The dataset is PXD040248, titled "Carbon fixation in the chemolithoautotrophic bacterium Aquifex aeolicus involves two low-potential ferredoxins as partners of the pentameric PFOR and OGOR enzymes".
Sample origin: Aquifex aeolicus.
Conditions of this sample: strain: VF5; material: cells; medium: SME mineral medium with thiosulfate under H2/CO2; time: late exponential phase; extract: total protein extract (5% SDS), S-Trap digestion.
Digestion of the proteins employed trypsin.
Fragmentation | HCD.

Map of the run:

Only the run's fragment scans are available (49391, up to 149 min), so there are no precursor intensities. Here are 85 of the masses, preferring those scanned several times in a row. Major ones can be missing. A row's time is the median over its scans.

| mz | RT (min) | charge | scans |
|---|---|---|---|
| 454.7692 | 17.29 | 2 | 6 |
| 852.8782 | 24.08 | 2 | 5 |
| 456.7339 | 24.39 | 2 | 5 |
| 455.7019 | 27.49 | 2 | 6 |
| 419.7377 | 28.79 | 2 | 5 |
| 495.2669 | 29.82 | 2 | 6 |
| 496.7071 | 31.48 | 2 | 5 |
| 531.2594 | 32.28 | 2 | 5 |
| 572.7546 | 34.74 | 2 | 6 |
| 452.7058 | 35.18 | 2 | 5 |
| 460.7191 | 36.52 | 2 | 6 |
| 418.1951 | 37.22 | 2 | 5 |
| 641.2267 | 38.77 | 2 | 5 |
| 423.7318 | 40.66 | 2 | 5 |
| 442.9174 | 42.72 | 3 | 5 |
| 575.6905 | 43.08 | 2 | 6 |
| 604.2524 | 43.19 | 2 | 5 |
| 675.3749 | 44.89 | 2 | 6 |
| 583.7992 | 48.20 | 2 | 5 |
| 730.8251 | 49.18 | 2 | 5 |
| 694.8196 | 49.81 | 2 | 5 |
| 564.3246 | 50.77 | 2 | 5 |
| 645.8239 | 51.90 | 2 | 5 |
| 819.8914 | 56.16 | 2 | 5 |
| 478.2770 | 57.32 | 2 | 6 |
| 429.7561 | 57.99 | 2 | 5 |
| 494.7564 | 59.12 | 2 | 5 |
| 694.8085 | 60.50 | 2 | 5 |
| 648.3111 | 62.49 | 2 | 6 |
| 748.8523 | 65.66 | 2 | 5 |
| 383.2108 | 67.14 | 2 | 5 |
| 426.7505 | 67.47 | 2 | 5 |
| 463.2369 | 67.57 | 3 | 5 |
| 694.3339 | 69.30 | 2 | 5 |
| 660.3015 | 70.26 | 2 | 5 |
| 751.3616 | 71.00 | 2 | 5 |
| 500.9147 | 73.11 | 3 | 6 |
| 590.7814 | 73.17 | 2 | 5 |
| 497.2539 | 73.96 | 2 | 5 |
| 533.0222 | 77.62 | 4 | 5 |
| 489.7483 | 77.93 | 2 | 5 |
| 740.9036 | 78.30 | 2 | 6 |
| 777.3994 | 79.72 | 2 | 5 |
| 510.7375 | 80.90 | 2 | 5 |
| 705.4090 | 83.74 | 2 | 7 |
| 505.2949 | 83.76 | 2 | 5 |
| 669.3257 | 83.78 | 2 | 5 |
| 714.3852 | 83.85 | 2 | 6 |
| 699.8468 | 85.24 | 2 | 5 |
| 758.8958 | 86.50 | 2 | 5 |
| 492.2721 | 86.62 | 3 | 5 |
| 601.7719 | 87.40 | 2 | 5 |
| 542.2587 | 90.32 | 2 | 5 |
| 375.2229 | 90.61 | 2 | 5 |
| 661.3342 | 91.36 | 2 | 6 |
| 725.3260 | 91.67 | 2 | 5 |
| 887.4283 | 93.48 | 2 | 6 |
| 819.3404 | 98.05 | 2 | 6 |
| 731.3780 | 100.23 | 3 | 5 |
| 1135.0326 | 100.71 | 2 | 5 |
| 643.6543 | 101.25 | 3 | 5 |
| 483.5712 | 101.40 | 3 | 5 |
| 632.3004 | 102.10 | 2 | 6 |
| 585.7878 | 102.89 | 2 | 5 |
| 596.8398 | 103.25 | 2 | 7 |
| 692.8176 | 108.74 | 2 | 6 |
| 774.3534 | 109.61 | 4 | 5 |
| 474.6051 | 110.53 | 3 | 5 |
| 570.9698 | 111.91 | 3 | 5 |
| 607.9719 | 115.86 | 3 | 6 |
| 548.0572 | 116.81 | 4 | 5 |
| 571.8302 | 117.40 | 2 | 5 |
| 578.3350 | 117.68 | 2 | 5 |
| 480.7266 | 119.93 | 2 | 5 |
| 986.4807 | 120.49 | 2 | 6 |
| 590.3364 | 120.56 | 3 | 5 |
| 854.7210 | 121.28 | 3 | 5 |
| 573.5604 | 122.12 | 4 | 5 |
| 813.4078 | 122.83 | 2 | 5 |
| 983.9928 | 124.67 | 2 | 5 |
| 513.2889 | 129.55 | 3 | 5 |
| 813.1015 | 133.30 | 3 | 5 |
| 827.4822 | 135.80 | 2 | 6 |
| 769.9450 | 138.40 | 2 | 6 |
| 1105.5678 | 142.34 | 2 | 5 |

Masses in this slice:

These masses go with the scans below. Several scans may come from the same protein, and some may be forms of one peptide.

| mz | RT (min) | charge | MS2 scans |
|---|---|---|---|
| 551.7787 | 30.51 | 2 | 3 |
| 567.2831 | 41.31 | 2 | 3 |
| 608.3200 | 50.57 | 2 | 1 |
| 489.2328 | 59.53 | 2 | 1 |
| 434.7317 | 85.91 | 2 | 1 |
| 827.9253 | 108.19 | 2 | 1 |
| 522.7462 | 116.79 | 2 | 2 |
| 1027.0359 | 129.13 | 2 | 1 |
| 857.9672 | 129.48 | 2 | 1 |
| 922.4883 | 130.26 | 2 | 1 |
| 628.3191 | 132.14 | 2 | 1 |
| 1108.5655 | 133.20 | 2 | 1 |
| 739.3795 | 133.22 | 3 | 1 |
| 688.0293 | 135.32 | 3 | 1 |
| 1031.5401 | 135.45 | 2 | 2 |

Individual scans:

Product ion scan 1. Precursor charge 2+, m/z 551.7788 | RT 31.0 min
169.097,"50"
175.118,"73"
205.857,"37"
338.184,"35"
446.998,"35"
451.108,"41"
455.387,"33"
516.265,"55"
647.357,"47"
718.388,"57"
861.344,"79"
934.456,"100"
Putative IDs:
#1 APSEASSNLAR (firm)
Protein: Glutamyl-tRNA(Gln) amidotransferase subunit A (gatA, O66610)
Explained peaks:
169.097,b2
175.118,y1
516.265,y10++
647.357,y6
718.388,y7
934.456,y9

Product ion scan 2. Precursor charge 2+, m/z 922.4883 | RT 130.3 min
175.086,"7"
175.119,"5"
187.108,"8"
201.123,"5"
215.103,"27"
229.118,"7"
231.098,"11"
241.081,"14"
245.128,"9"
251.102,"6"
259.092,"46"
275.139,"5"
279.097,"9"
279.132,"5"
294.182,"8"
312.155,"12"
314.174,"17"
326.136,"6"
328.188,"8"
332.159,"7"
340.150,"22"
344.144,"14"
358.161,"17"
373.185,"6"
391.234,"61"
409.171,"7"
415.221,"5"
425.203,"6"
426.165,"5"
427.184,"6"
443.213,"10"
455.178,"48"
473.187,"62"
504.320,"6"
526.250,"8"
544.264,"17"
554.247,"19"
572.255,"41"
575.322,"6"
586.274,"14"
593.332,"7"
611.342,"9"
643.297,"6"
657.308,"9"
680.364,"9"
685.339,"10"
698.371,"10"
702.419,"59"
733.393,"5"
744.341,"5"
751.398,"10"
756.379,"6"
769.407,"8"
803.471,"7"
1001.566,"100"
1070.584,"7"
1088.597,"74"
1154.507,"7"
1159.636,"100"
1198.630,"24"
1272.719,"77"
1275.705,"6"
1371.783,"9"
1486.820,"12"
Putative IDs:
#1 EEVDVIASPTTPTLPFK (firm)
Protein: Glutamyl-tRNA(Gln) amidotransferase subunit A (gatA, O66610)
Explained peaks:
187.108,int VD-CO
201.123,int EV-CO
215.103,int VD
229.118,int EV
231.098,a2
241.081,b2-H2O
245.128,int PF
259.092,b2
294.182,y2
314.174,int VDV
326.136,int EVD-H2O
328.188,int DVI
340.150,b3-H2O
344.144,int EVD
358.161,b3
391.234,y3
443.213,int EVDV
455.178,b4-H2O
473.187,b4
504.320,y4
544.264,a5
554.247,b5-H2O
572.255,b5
611.342,int PTTPTL
685.339,b6
702.419,y6
756.379,b7
803.471,y7
1001.566,y9
1070.584,y10-H2O
1088.597,y10
1159.636,y11
1272.719,y12
1371.783,y13
1486.820,y14

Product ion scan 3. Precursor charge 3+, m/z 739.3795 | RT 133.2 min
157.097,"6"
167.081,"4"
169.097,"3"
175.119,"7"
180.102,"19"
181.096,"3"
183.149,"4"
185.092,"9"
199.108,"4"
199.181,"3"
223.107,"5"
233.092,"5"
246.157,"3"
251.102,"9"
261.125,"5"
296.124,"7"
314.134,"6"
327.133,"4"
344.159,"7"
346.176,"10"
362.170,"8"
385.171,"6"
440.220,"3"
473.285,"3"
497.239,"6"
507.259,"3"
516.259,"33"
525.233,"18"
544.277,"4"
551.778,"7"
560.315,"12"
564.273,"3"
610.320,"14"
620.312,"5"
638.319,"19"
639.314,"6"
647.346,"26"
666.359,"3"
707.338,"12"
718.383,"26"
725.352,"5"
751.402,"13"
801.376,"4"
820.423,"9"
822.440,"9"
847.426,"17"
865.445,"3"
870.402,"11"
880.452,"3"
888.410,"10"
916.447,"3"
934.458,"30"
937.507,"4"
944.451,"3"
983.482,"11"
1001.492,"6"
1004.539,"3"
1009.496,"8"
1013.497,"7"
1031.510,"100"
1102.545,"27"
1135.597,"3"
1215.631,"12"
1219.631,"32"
Compared with scan 1, this peptide measures about 1113.57 Da heavier. Shared peaks include that scan's y1, y6, y7, y9 and y10++.
Putative IDs:
#1 YSIPTYYIIAPSEASSNLAR (firm)
Protein: Glutamyl-tRNA(Gln) amidotransferase subunit A (gatA, O66610)
Explained peaks:
157.097,int PS-CO
167.081,int PS-H2O
169.097,int AP
175.119,y1
181.096,int PT-H2O
185.092,int PS
199.108,int PT
223.107,a2
233.092,b2-H2O
246.157,y2
251.102,b2
296.124,int PSE-H2O
314.134,int PSE
327.133,int YY
344.159,int PTY-H2O
346.176,b3-H2O
362.170,int PTY
385.171,int APSE
440.220,int YYI
473.285,y4
507.259,y10-H2O++
516.259,y10++
525.233,int PTYY
544.277,b5-H2O
551.778,y11++
560.315,y5
638.319,int PTYYI
647.346,y6
707.338,b6-H2O
718.383,y7
725.352,b6
751.402,int PTYYII
847.426,y8
870.402,b7-H2O
888.410,b7
916.447,y9-H2O
934.458,y9
983.482,b8-H2O
1001.492,b8
1013.497,y10-H2O
1031.510,y10
1102.545,y11
1215.631,y12

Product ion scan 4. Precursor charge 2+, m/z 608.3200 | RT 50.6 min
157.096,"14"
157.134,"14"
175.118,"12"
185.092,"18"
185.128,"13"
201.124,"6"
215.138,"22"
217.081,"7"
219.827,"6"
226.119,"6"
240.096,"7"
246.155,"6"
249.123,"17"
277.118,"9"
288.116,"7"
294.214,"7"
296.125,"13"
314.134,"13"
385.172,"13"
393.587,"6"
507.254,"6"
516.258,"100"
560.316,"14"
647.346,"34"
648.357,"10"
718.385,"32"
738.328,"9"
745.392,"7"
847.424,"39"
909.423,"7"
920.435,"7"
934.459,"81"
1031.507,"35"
Against scan 1, this peptide measures about 113.08 Da heavier. Recurring here: that scan's y1, y6, y7, y9 and y10++.
Putative IDs:
#1 IAPSEASSNLAR (firm)
Protein: Glutamyl-tRNA(Gln) amidotransferase subunit A (gatA, O66610)
Explained peaks:
157.096,int PS-CO
157.134,a2
175.118,y1
185.092,int PS
185.128,b2
217.081,int SE
246.155,y2
288.116,int SEA
296.125,int PSE-H2O
314.134,int PSE
385.172,int APSE
507.254,y10-H2O++
516.258,y10++
560.316,y5
647.346,y6
718.385,y7
847.424,y8
934.459,y9
1031.507,y10

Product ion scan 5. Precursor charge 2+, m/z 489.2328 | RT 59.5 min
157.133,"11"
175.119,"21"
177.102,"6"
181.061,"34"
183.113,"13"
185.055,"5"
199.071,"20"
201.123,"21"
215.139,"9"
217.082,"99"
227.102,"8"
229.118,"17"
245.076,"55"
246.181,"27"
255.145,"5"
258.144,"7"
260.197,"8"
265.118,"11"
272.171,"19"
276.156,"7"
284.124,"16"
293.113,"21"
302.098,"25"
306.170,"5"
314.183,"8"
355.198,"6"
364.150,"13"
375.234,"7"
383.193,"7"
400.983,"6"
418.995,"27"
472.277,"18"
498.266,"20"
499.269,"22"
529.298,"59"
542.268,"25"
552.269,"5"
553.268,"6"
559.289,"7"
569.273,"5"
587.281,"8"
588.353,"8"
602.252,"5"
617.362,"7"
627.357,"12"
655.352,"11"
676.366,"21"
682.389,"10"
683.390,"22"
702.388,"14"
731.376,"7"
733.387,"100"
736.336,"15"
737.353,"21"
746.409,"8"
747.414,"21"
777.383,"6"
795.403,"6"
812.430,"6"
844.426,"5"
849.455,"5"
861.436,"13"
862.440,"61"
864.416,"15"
Putative IDs:
#1 DEGFGPEVK (firm)
Protein: Glutamyl-tRNA(Gln) amidotransferase subunit A (gatA, O66610)
Explained peaks:
201.123,int EV-CO
217.082,a2
227.102,int PE
229.118,int EV
245.076,b2
246.181,y2
284.124,int GPE
302.098,b3
383.193,int GPEV
472.277,y4
529.298,y5
676.366,y6
733.387,y7
844.426,y8-H2O

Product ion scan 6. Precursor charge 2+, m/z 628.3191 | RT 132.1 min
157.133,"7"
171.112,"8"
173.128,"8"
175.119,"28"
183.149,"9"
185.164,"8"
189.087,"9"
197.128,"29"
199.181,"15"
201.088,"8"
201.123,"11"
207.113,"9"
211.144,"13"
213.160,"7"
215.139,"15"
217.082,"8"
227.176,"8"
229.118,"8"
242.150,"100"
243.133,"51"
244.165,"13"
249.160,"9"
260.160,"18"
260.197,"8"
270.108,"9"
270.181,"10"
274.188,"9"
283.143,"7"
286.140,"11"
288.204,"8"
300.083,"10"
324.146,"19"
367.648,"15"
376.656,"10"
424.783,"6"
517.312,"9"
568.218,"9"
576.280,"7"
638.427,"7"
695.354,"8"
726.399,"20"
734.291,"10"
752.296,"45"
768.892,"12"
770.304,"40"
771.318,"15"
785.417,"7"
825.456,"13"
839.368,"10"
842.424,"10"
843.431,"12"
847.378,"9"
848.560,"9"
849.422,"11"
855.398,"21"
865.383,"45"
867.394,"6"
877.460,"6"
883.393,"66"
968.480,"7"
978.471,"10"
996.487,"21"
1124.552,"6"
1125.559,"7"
Putative IDs:
#1 HWDETTLLQI (firm)
Protein: Glutamyl-tRNA(Gln) amidotransferase subunit A (gatA, O66610)
Explained peaks:
242.150,y2-H2O
243.133,y2-NH3
260.160,y2
324.146,b2
376.656,b6-H2O++
568.218,b4
752.296,b6-H2O
770.304,b6
855.398,a7
865.383,b7-H2O
883.393,b7
968.480,a8
978.471,b8-H2O
996.487,b8
1124.552,b9
1125.559,b9 iso1

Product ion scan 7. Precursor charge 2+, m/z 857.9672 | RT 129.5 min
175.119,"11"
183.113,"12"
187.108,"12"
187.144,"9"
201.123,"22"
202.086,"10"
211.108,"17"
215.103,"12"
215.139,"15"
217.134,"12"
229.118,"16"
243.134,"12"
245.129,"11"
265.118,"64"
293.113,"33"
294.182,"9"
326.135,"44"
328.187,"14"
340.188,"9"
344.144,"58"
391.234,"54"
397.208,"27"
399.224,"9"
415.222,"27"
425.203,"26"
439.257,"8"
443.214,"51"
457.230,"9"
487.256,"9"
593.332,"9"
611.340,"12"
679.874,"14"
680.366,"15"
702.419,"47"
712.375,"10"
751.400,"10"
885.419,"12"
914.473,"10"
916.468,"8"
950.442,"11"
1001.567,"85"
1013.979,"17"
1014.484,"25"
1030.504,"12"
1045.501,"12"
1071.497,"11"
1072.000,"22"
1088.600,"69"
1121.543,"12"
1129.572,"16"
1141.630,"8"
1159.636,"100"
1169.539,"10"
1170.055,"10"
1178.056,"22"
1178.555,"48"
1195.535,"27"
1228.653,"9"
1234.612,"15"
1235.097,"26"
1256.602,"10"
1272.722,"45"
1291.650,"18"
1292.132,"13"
Against scan 2, this peptide measures about 129.04 Da lighter. The peaks in common include that scan's y2, y3, y6, y9, y10, y11 and y12. Shifted by that mass: scan 2's b3 to 229.118 (b2 here), b4 to 344.144 (b3 here), b5 to 443.214 (b4 here).
Putative IDs:
#1 EVDVIASPTTPTLPFK (firm)
Protein: Glutamyl-tRNA(Gln) amidotransferase subunit A (gatA, O66610)
Explained peaks:
187.108,int VD-CO
187.144,int TL-CO
201.123,a2
211.108,b2-H2O
215.103,int VD
215.139,int TL
217.134,int PF-CO
229.118,b2
245.129,int PF
294.182,y2
326.135,b3-H2O
328.187,int DVI
344.144,b3
391.234,y3
397.208,int PTTP
399.224,int DVIA
415.222,a4
425.203,b4-H2O
443.214,b4
611.340,int PTTPTL
702.419,y6
1001.567,y9
1088.600,y10
1141.630,y11-H2O
1159.636,y11
1272.722,y12

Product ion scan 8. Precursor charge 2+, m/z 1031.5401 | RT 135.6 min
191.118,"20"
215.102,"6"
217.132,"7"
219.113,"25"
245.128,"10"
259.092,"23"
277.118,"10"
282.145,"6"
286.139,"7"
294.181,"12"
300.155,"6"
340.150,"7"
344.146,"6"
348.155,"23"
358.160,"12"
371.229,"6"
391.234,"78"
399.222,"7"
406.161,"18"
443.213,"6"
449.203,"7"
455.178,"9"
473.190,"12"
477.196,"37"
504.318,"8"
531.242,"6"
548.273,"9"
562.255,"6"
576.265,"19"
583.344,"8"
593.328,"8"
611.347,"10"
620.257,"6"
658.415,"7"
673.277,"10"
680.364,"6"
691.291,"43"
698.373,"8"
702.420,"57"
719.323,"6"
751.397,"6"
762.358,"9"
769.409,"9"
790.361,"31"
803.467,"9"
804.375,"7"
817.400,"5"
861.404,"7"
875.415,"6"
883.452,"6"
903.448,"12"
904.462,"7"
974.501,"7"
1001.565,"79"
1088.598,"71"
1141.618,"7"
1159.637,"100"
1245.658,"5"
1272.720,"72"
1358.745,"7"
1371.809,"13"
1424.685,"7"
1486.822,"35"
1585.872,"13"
Relative to scan 2, this peptide measures about 218.10 Da heavier. The peaks in common include that scan's y4, y6, y7, y9, y10, y11, y12 and y14. Shifted by that mass: that scan's b2 to 477.196 (b4 here), b3 to 576.265 (b5 here), b4 to 691.291 (b6 here), b5 to 790.361 (b7 here), b6 to 903.448 (b8 here).
Putative IDs:
#1 AFEEVDVIASPTTPTLPFK (firm)
Protein: Glutamyl-tRNA(Gln) amidotransferase subunit A (gatA, O66610)
Explained peaks:
191.118,a2
215.102,int VD
217.132,int PF-CO
219.113,b2
245.128,int PF
259.092,int EE
277.118,int FE
282.145,int PTT-H2O
286.139,int SPT
294.181,y2
300.155,int PTT
340.150,int EEV-H2O
344.146,int EVD
348.155,b3
358.160,int EEV
371.229,int VIAS
391.234,y3
399.222,int DVIA
406.161,int FEE
443.213,int EVDV
449.203,a4
473.190,int EEVD
477.196,b4
504.318,y4
548.273,a5
576.265,b5
673.277,b6-H2O
691.291,b6
702.420,y6
790.361,b7
803.467,y7
903.448,b8
1001.565,y9
1088.598,y10
1141.618,y11-H2O
1159.637,y11
1272.720,y12
1486.822,y14
1585.872,y15

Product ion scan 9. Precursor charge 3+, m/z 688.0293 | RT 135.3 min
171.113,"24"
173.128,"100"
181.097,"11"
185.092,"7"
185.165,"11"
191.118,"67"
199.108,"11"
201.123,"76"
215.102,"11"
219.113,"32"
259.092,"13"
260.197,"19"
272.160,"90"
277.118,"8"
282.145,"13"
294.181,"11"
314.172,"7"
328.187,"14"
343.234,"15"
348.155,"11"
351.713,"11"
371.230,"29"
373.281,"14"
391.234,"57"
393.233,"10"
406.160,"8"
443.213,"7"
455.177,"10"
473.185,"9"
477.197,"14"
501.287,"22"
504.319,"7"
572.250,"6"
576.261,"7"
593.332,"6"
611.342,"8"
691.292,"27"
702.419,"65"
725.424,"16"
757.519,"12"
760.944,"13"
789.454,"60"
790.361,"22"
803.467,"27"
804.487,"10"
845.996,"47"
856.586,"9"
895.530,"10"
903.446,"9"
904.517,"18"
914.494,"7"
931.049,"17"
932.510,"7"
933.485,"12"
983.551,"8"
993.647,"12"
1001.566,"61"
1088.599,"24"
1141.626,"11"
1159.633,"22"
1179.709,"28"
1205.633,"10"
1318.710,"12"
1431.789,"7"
The same neutral mass as scan 8, at another charge and at about the same time. The peaks in common include that scan's y2, y3, y4, y6, y7, y9, y10 and y11.
Putative IDs:
#1 AFEEVDVIASPTTPTLPFK (firm)
Protein: Glutamyl-tRNA(Gln) amidotransferase subunit A (gatA, O66610)
Explained peaks:
171.113,int PT-CO
181.097,int PT-H2O
185.092,int SP
191.118,a2
199.108,int PT
215.102,int VD
219.113,b2
259.092,int EE
277.118,int FE
294.181,y2
314.172,int VDV
328.187,int DVI
348.155,b3
351.713,y6++
391.234,y3
393.233,y7-H2O++
406.160,int FEE
443.213,int EVDV
473.185,int EEVD
477.197,b4
501.287,y9++
504.319,y4
576.261,b5
611.342,int PTTPTL
691.292,b6
702.419,y6
790.361,b7
803.467,y7
903.446,b8
904.517,y8
983.551,y9-H2O
1001.566,y9
1088.599,y10
1141.626,y11-H2O
1159.633,y11
Another precursor seems to contribute: TVAVIGAGNVGEHVASLILLK (3+, m/z 687.74): b2 201.123, y2 260.197, b3 272.160, b4 371.230, y3 373.281, y7 757.519, y8 856.586, y9 993.647, y11 1179.709, b13 1205.633

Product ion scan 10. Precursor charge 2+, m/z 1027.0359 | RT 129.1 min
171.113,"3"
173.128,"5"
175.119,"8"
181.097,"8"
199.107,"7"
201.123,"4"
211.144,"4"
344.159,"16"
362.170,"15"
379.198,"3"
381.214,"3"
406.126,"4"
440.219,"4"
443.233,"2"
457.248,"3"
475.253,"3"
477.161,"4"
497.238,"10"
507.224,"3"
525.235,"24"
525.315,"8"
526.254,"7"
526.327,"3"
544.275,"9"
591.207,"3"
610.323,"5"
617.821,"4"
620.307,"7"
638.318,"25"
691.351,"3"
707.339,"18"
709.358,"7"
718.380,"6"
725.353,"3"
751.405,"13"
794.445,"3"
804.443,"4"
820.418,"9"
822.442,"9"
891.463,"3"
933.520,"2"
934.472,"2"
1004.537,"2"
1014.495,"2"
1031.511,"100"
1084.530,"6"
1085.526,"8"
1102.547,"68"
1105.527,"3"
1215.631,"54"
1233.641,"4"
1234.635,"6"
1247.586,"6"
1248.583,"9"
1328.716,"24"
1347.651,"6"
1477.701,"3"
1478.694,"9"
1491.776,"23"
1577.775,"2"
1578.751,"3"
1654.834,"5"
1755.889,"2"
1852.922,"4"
Relative to scan 3, this peptide measures about 163.06 Da lighter. The peaks in common include that scan's y1, y7, y10, y11 and y12. Shifted by that mass: that scan's b7 to 725.353 (b6 here).
Putative IDs:
#1 SIPTYYIIAPSEASSNLAR (firm)
Protein: Glutamyl-tRNA(Gln) amidotransferase subunit A (gatA, O66610)
Explained peaks:
171.113,int PT-CO
173.128,a2
175.119,y1
181.097,int PT-H2O
199.107,int PT
201.123,b2
211.144,int IP
344.159,int PTY-H2O
362.170,int PTY
381.214,b4-H2O
440.219,int YYI
475.253,int IPTY
525.235,int PTYY
544.275,b5-H2O
638.318,int PTYYI
707.339,b6-H2O
718.380,y7
725.353,b6
751.405,int PTYYII
820.418,b7-H2O
1004.537,b9-H2O
1031.511,y10
1084.530,y11-H2O
1085.526,y11-NH3
1102.547,y11
1215.631,y12
1328.716,y13
1491.776,y14
1654.834,y15
1755.889,y16

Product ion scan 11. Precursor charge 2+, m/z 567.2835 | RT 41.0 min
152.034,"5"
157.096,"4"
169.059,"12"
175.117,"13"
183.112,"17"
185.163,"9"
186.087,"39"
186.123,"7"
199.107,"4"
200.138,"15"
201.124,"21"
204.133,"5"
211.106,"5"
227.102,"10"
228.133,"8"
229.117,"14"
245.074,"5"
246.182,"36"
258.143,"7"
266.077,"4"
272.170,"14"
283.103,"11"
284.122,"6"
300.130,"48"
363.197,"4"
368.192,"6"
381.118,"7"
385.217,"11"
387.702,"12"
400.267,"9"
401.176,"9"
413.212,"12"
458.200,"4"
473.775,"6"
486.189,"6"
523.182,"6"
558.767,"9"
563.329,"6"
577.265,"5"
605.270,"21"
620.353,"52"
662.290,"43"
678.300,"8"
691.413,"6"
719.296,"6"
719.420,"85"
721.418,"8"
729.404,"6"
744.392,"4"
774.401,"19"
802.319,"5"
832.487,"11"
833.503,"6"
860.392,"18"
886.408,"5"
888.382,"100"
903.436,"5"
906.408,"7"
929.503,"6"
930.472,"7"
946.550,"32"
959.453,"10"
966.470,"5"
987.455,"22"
Relative to scan 5, this peptide measures about 156.10 Da heavier. The peaks in common include that scan's y2. Moved by the same mass: scan 5's b2 to 401.176 (b3 here), b3 to 458.200 (b4 here).
Putative IDs:
#1 RDEGFGPEVK (firm)
Protein: Glutamyl-tRNA(Gln) amidotransferase subunit A (gatA, O66610)
Explained peaks:
246.182,y2
401.176,b3
458.200,b4
558.767,prec-NH3++
605.270,b5
662.290,b6
860.392,a8
888.382,b8
959.453,y9-H2O
987.455,b9

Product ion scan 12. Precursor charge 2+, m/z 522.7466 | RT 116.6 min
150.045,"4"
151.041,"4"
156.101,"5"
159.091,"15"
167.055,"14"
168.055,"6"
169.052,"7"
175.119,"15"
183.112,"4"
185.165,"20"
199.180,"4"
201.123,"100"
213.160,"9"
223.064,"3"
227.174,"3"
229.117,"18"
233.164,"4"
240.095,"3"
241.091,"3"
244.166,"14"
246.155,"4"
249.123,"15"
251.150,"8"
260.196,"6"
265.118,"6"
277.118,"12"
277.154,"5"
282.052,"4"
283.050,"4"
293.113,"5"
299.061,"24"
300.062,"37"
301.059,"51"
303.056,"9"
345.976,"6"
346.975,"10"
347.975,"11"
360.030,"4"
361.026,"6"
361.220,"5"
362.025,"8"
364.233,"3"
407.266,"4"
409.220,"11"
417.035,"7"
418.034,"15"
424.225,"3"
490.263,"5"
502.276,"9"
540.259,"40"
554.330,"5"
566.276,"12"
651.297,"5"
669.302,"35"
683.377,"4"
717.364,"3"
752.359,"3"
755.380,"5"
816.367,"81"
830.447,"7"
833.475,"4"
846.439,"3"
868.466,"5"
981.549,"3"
Putative IDs:
#1 DIFEMYAR (firm)
Protein: Glutamyl-tRNA(Gln) amidotransferase subunit A (gatA, O66610)
Explained peaks:
175.119,y1
201.123,a2
229.117,b2
246.155,y2
249.123,int FE-CO
277.118,int FE
409.220,y3
540.259,y4
651.297,y5-H2O
669.302,y5
816.367,y6

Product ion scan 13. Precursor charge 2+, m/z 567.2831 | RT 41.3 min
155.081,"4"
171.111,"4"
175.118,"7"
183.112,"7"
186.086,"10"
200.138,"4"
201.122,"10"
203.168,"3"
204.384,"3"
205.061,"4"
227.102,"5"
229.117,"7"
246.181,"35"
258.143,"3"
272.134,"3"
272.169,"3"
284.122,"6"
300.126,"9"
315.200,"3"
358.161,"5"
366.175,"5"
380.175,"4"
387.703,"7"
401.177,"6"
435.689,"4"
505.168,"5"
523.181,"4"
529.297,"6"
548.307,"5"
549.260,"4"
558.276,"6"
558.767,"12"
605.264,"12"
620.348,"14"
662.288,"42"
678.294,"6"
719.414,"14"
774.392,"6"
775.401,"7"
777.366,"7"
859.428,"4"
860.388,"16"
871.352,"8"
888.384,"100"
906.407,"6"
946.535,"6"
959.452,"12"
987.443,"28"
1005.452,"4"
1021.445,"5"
The same precursor as scan 11 and at about the same time. The peaks in common include that scan's b3, b5, b6, b8, b9 and y2.
Putative IDs:
#1 RDEGFGPEVK (firm)
Protein: Glutamyl-tRNA(Gln) amidotransferase subunit A (gatA, O66610)
Explained peaks:
155.081,int GP
201.122,int EV-CO
227.102,int PE
229.117,int EV
246.181,y2
272.134,b2
284.122,int GPE
380.175,b7++
401.177,b3
435.689,b8-H2O++
529.297,y5
558.276,prec-H2O++
558.767,prec-NH3++
605.264,b5
662.288,b6
860.388,a8
871.352,b8-NH3
888.384,b8
959.452,y9-H2O
987.443,b9

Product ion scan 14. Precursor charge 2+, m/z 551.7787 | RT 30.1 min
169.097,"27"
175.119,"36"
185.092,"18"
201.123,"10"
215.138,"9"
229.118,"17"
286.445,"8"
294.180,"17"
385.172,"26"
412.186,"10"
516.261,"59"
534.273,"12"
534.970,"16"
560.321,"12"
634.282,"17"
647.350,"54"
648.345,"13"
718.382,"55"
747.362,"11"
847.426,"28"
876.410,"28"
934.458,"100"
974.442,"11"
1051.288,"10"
The same precursor as scan 1. The peaks in common include scan 1's b2, y1, y6, y7, y9 and y10++.
Putative IDs:
#1 APSEASSNLAR (firm)
Protein: Glutamyl-tRNA(Gln) amidotransferase subunit A (gatA, O66610)
Explained peaks:
169.097,b2
175.119,y1
185.092,int PS
385.172,b4
516.261,y10++
647.350,y6
718.382,y7
847.426,y8
934.458,y9

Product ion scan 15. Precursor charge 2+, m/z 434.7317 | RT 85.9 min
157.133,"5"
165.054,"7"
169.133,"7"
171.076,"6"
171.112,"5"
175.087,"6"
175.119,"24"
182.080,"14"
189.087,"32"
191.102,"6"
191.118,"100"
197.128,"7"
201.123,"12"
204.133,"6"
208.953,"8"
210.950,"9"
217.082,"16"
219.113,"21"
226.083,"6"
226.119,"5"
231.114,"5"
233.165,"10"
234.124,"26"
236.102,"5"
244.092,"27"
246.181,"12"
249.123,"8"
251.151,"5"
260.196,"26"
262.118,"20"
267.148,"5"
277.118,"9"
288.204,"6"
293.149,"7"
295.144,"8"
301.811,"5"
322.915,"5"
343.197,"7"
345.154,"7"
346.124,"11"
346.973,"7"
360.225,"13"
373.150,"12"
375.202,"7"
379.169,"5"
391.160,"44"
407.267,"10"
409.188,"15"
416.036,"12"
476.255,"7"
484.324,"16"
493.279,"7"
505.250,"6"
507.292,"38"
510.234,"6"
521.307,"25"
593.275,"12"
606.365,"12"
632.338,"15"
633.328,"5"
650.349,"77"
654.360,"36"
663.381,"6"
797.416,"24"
Putative IDs:
#1 AFENFIK (firm)
Protein: Glutamyl-tRNA(Gln) amidotransferase subunit A (gatA, O66610)
Explained peaks:
191.118,a2
219.113,b2
260.196,y2
373.150,int FEN-H2O
375.202,int NFI
391.160,int FEN
407.267,y3
521.307,y4
632.338,y5-H2O
633.328,y5-NH3
650.349,y5
797.416,y6

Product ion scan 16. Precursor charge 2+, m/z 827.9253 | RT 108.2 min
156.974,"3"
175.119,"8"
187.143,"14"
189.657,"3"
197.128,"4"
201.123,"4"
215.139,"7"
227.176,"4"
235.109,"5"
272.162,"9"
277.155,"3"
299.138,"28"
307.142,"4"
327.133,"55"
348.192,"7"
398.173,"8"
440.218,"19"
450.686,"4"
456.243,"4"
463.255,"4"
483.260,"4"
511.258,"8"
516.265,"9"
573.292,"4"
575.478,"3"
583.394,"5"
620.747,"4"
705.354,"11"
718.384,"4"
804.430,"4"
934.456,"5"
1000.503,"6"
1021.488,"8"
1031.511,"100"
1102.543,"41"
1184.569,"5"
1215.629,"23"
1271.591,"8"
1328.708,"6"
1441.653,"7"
Compared with scan 10, this peptide measures about 398.22 Da lighter. Shared peaks include scan 10's y1, y7, y10, y11, y12 and y13. Moved by the same mass: scan 10's b6 to 327.133 (b2 here).
Putative IDs:
#1 YYIIAPSEASSNLAR (firm)
Protein: Glutamyl-tRNA(Gln) amidotransferase subunit A (gatA, O66610)
Explained peaks:
175.119,y1
227.176,int II
277.155,int YI
299.138,a2
327.133,b2
440.218,b3
516.265,y10++
718.384,y7
934.456,y9
1031.511,y10
1102.543,y11
1215.629,y12
1328.708,y13

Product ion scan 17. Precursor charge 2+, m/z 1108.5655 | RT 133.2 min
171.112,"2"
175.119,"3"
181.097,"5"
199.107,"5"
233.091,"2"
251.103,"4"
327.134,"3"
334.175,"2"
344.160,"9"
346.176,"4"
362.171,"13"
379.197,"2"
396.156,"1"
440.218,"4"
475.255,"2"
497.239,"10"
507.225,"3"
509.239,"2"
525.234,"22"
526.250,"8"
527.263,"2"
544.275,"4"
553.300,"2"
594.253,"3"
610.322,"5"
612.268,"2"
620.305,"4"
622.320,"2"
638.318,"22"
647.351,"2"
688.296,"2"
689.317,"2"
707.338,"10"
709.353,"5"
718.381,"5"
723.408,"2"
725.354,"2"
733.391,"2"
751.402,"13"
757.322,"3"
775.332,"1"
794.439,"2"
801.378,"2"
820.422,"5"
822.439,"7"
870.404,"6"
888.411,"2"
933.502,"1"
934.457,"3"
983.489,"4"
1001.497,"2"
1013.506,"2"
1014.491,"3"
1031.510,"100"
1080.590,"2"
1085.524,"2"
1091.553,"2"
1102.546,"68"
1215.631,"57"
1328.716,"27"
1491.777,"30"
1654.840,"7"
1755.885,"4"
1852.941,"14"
The same neutral mass as scan 3, in a different charge state and at about the same time. Shared peaks include scan 3's b8, y1, y6, y7, y9, y10, y11 and y12.
Putative IDs:
#1 YSIPTYYIIAPSEASSNLAR (firm)
Protein: Glutamyl-tRNA(Gln) amidotransferase subunit A (gatA, O66610)
Explained peaks:
171.112,int PT-CO
175.119,y1
181.097,int PT-H2O
199.107,int PT
233.091,b2-H2O
251.103,b2
327.134,int YY
344.160,int PTY-H2O
346.176,b3-H2O
362.171,int PTY
440.218,int YYI
475.255,int IPTY
525.234,int PTYY
544.275,b5-H2O
553.300,int YYII
638.318,int PTYYI
647.351,y6
707.338,b6-H2O
718.381,y7
725.354,b6
751.402,int PTYYII
870.404,b7-H2O
888.411,b7
934.457,y9
983.489,b8-H2O
1001.497,b8
1013.506,y10-H2O
1014.491,y10-NH3
1031.510,y10
1085.524,y11-NH3
1102.546,y11
1215.631,y12
1328.716,y13
1491.777,y14
1654.840,y15
1755.885,y16
1852.941,y17

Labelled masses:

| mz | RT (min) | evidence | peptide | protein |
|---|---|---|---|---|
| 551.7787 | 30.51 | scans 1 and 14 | APSEASSNLAR | gatA |
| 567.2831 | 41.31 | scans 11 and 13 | RDEGFGPEVK | gatA |
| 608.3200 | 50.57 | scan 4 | IAPSEASSNLAR | gatA |
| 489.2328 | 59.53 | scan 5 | DEGFGPEVK | gatA |
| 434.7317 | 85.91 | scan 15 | AFENFIK | gatA |
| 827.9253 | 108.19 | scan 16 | YYIIAPSEASSNLAR | gatA |
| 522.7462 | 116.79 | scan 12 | DIFEMYAR | gatA |
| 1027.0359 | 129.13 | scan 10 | SIPTYYIIAPSEASSNLAR | gatA |
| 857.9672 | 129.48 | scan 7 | EVDVIASPTTPTLPFK | gatA |
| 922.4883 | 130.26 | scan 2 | EEVDVIASPTTPTLPFK | gatA |
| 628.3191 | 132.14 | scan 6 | HWDETTLLQI | gatA |
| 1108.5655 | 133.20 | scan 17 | YSIPTYYIIAPSEASSNLAR | gatA |
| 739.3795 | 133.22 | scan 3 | YSIPTYYIIAPSEASSNLAR | gatA |
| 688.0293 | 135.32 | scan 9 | AFEEVDVIASPTTPTLPFK | gatA |
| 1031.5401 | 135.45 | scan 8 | AFEEVDVIASPTTPTLPFK | gatA |

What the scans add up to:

- Scans 1, 2, 3, 4, 5, 6, 7, 8, 9, 10, 11, 12, 13, 14, 15, 16 and 17: 13 peptides of Glutamyl-tRNA(Gln) amidotransferase subunit A (gatA, O66610). These scans cover residues 272-278, 297-316, 331-338, 340-349, 385-403 and 452-461 of its 478 residues.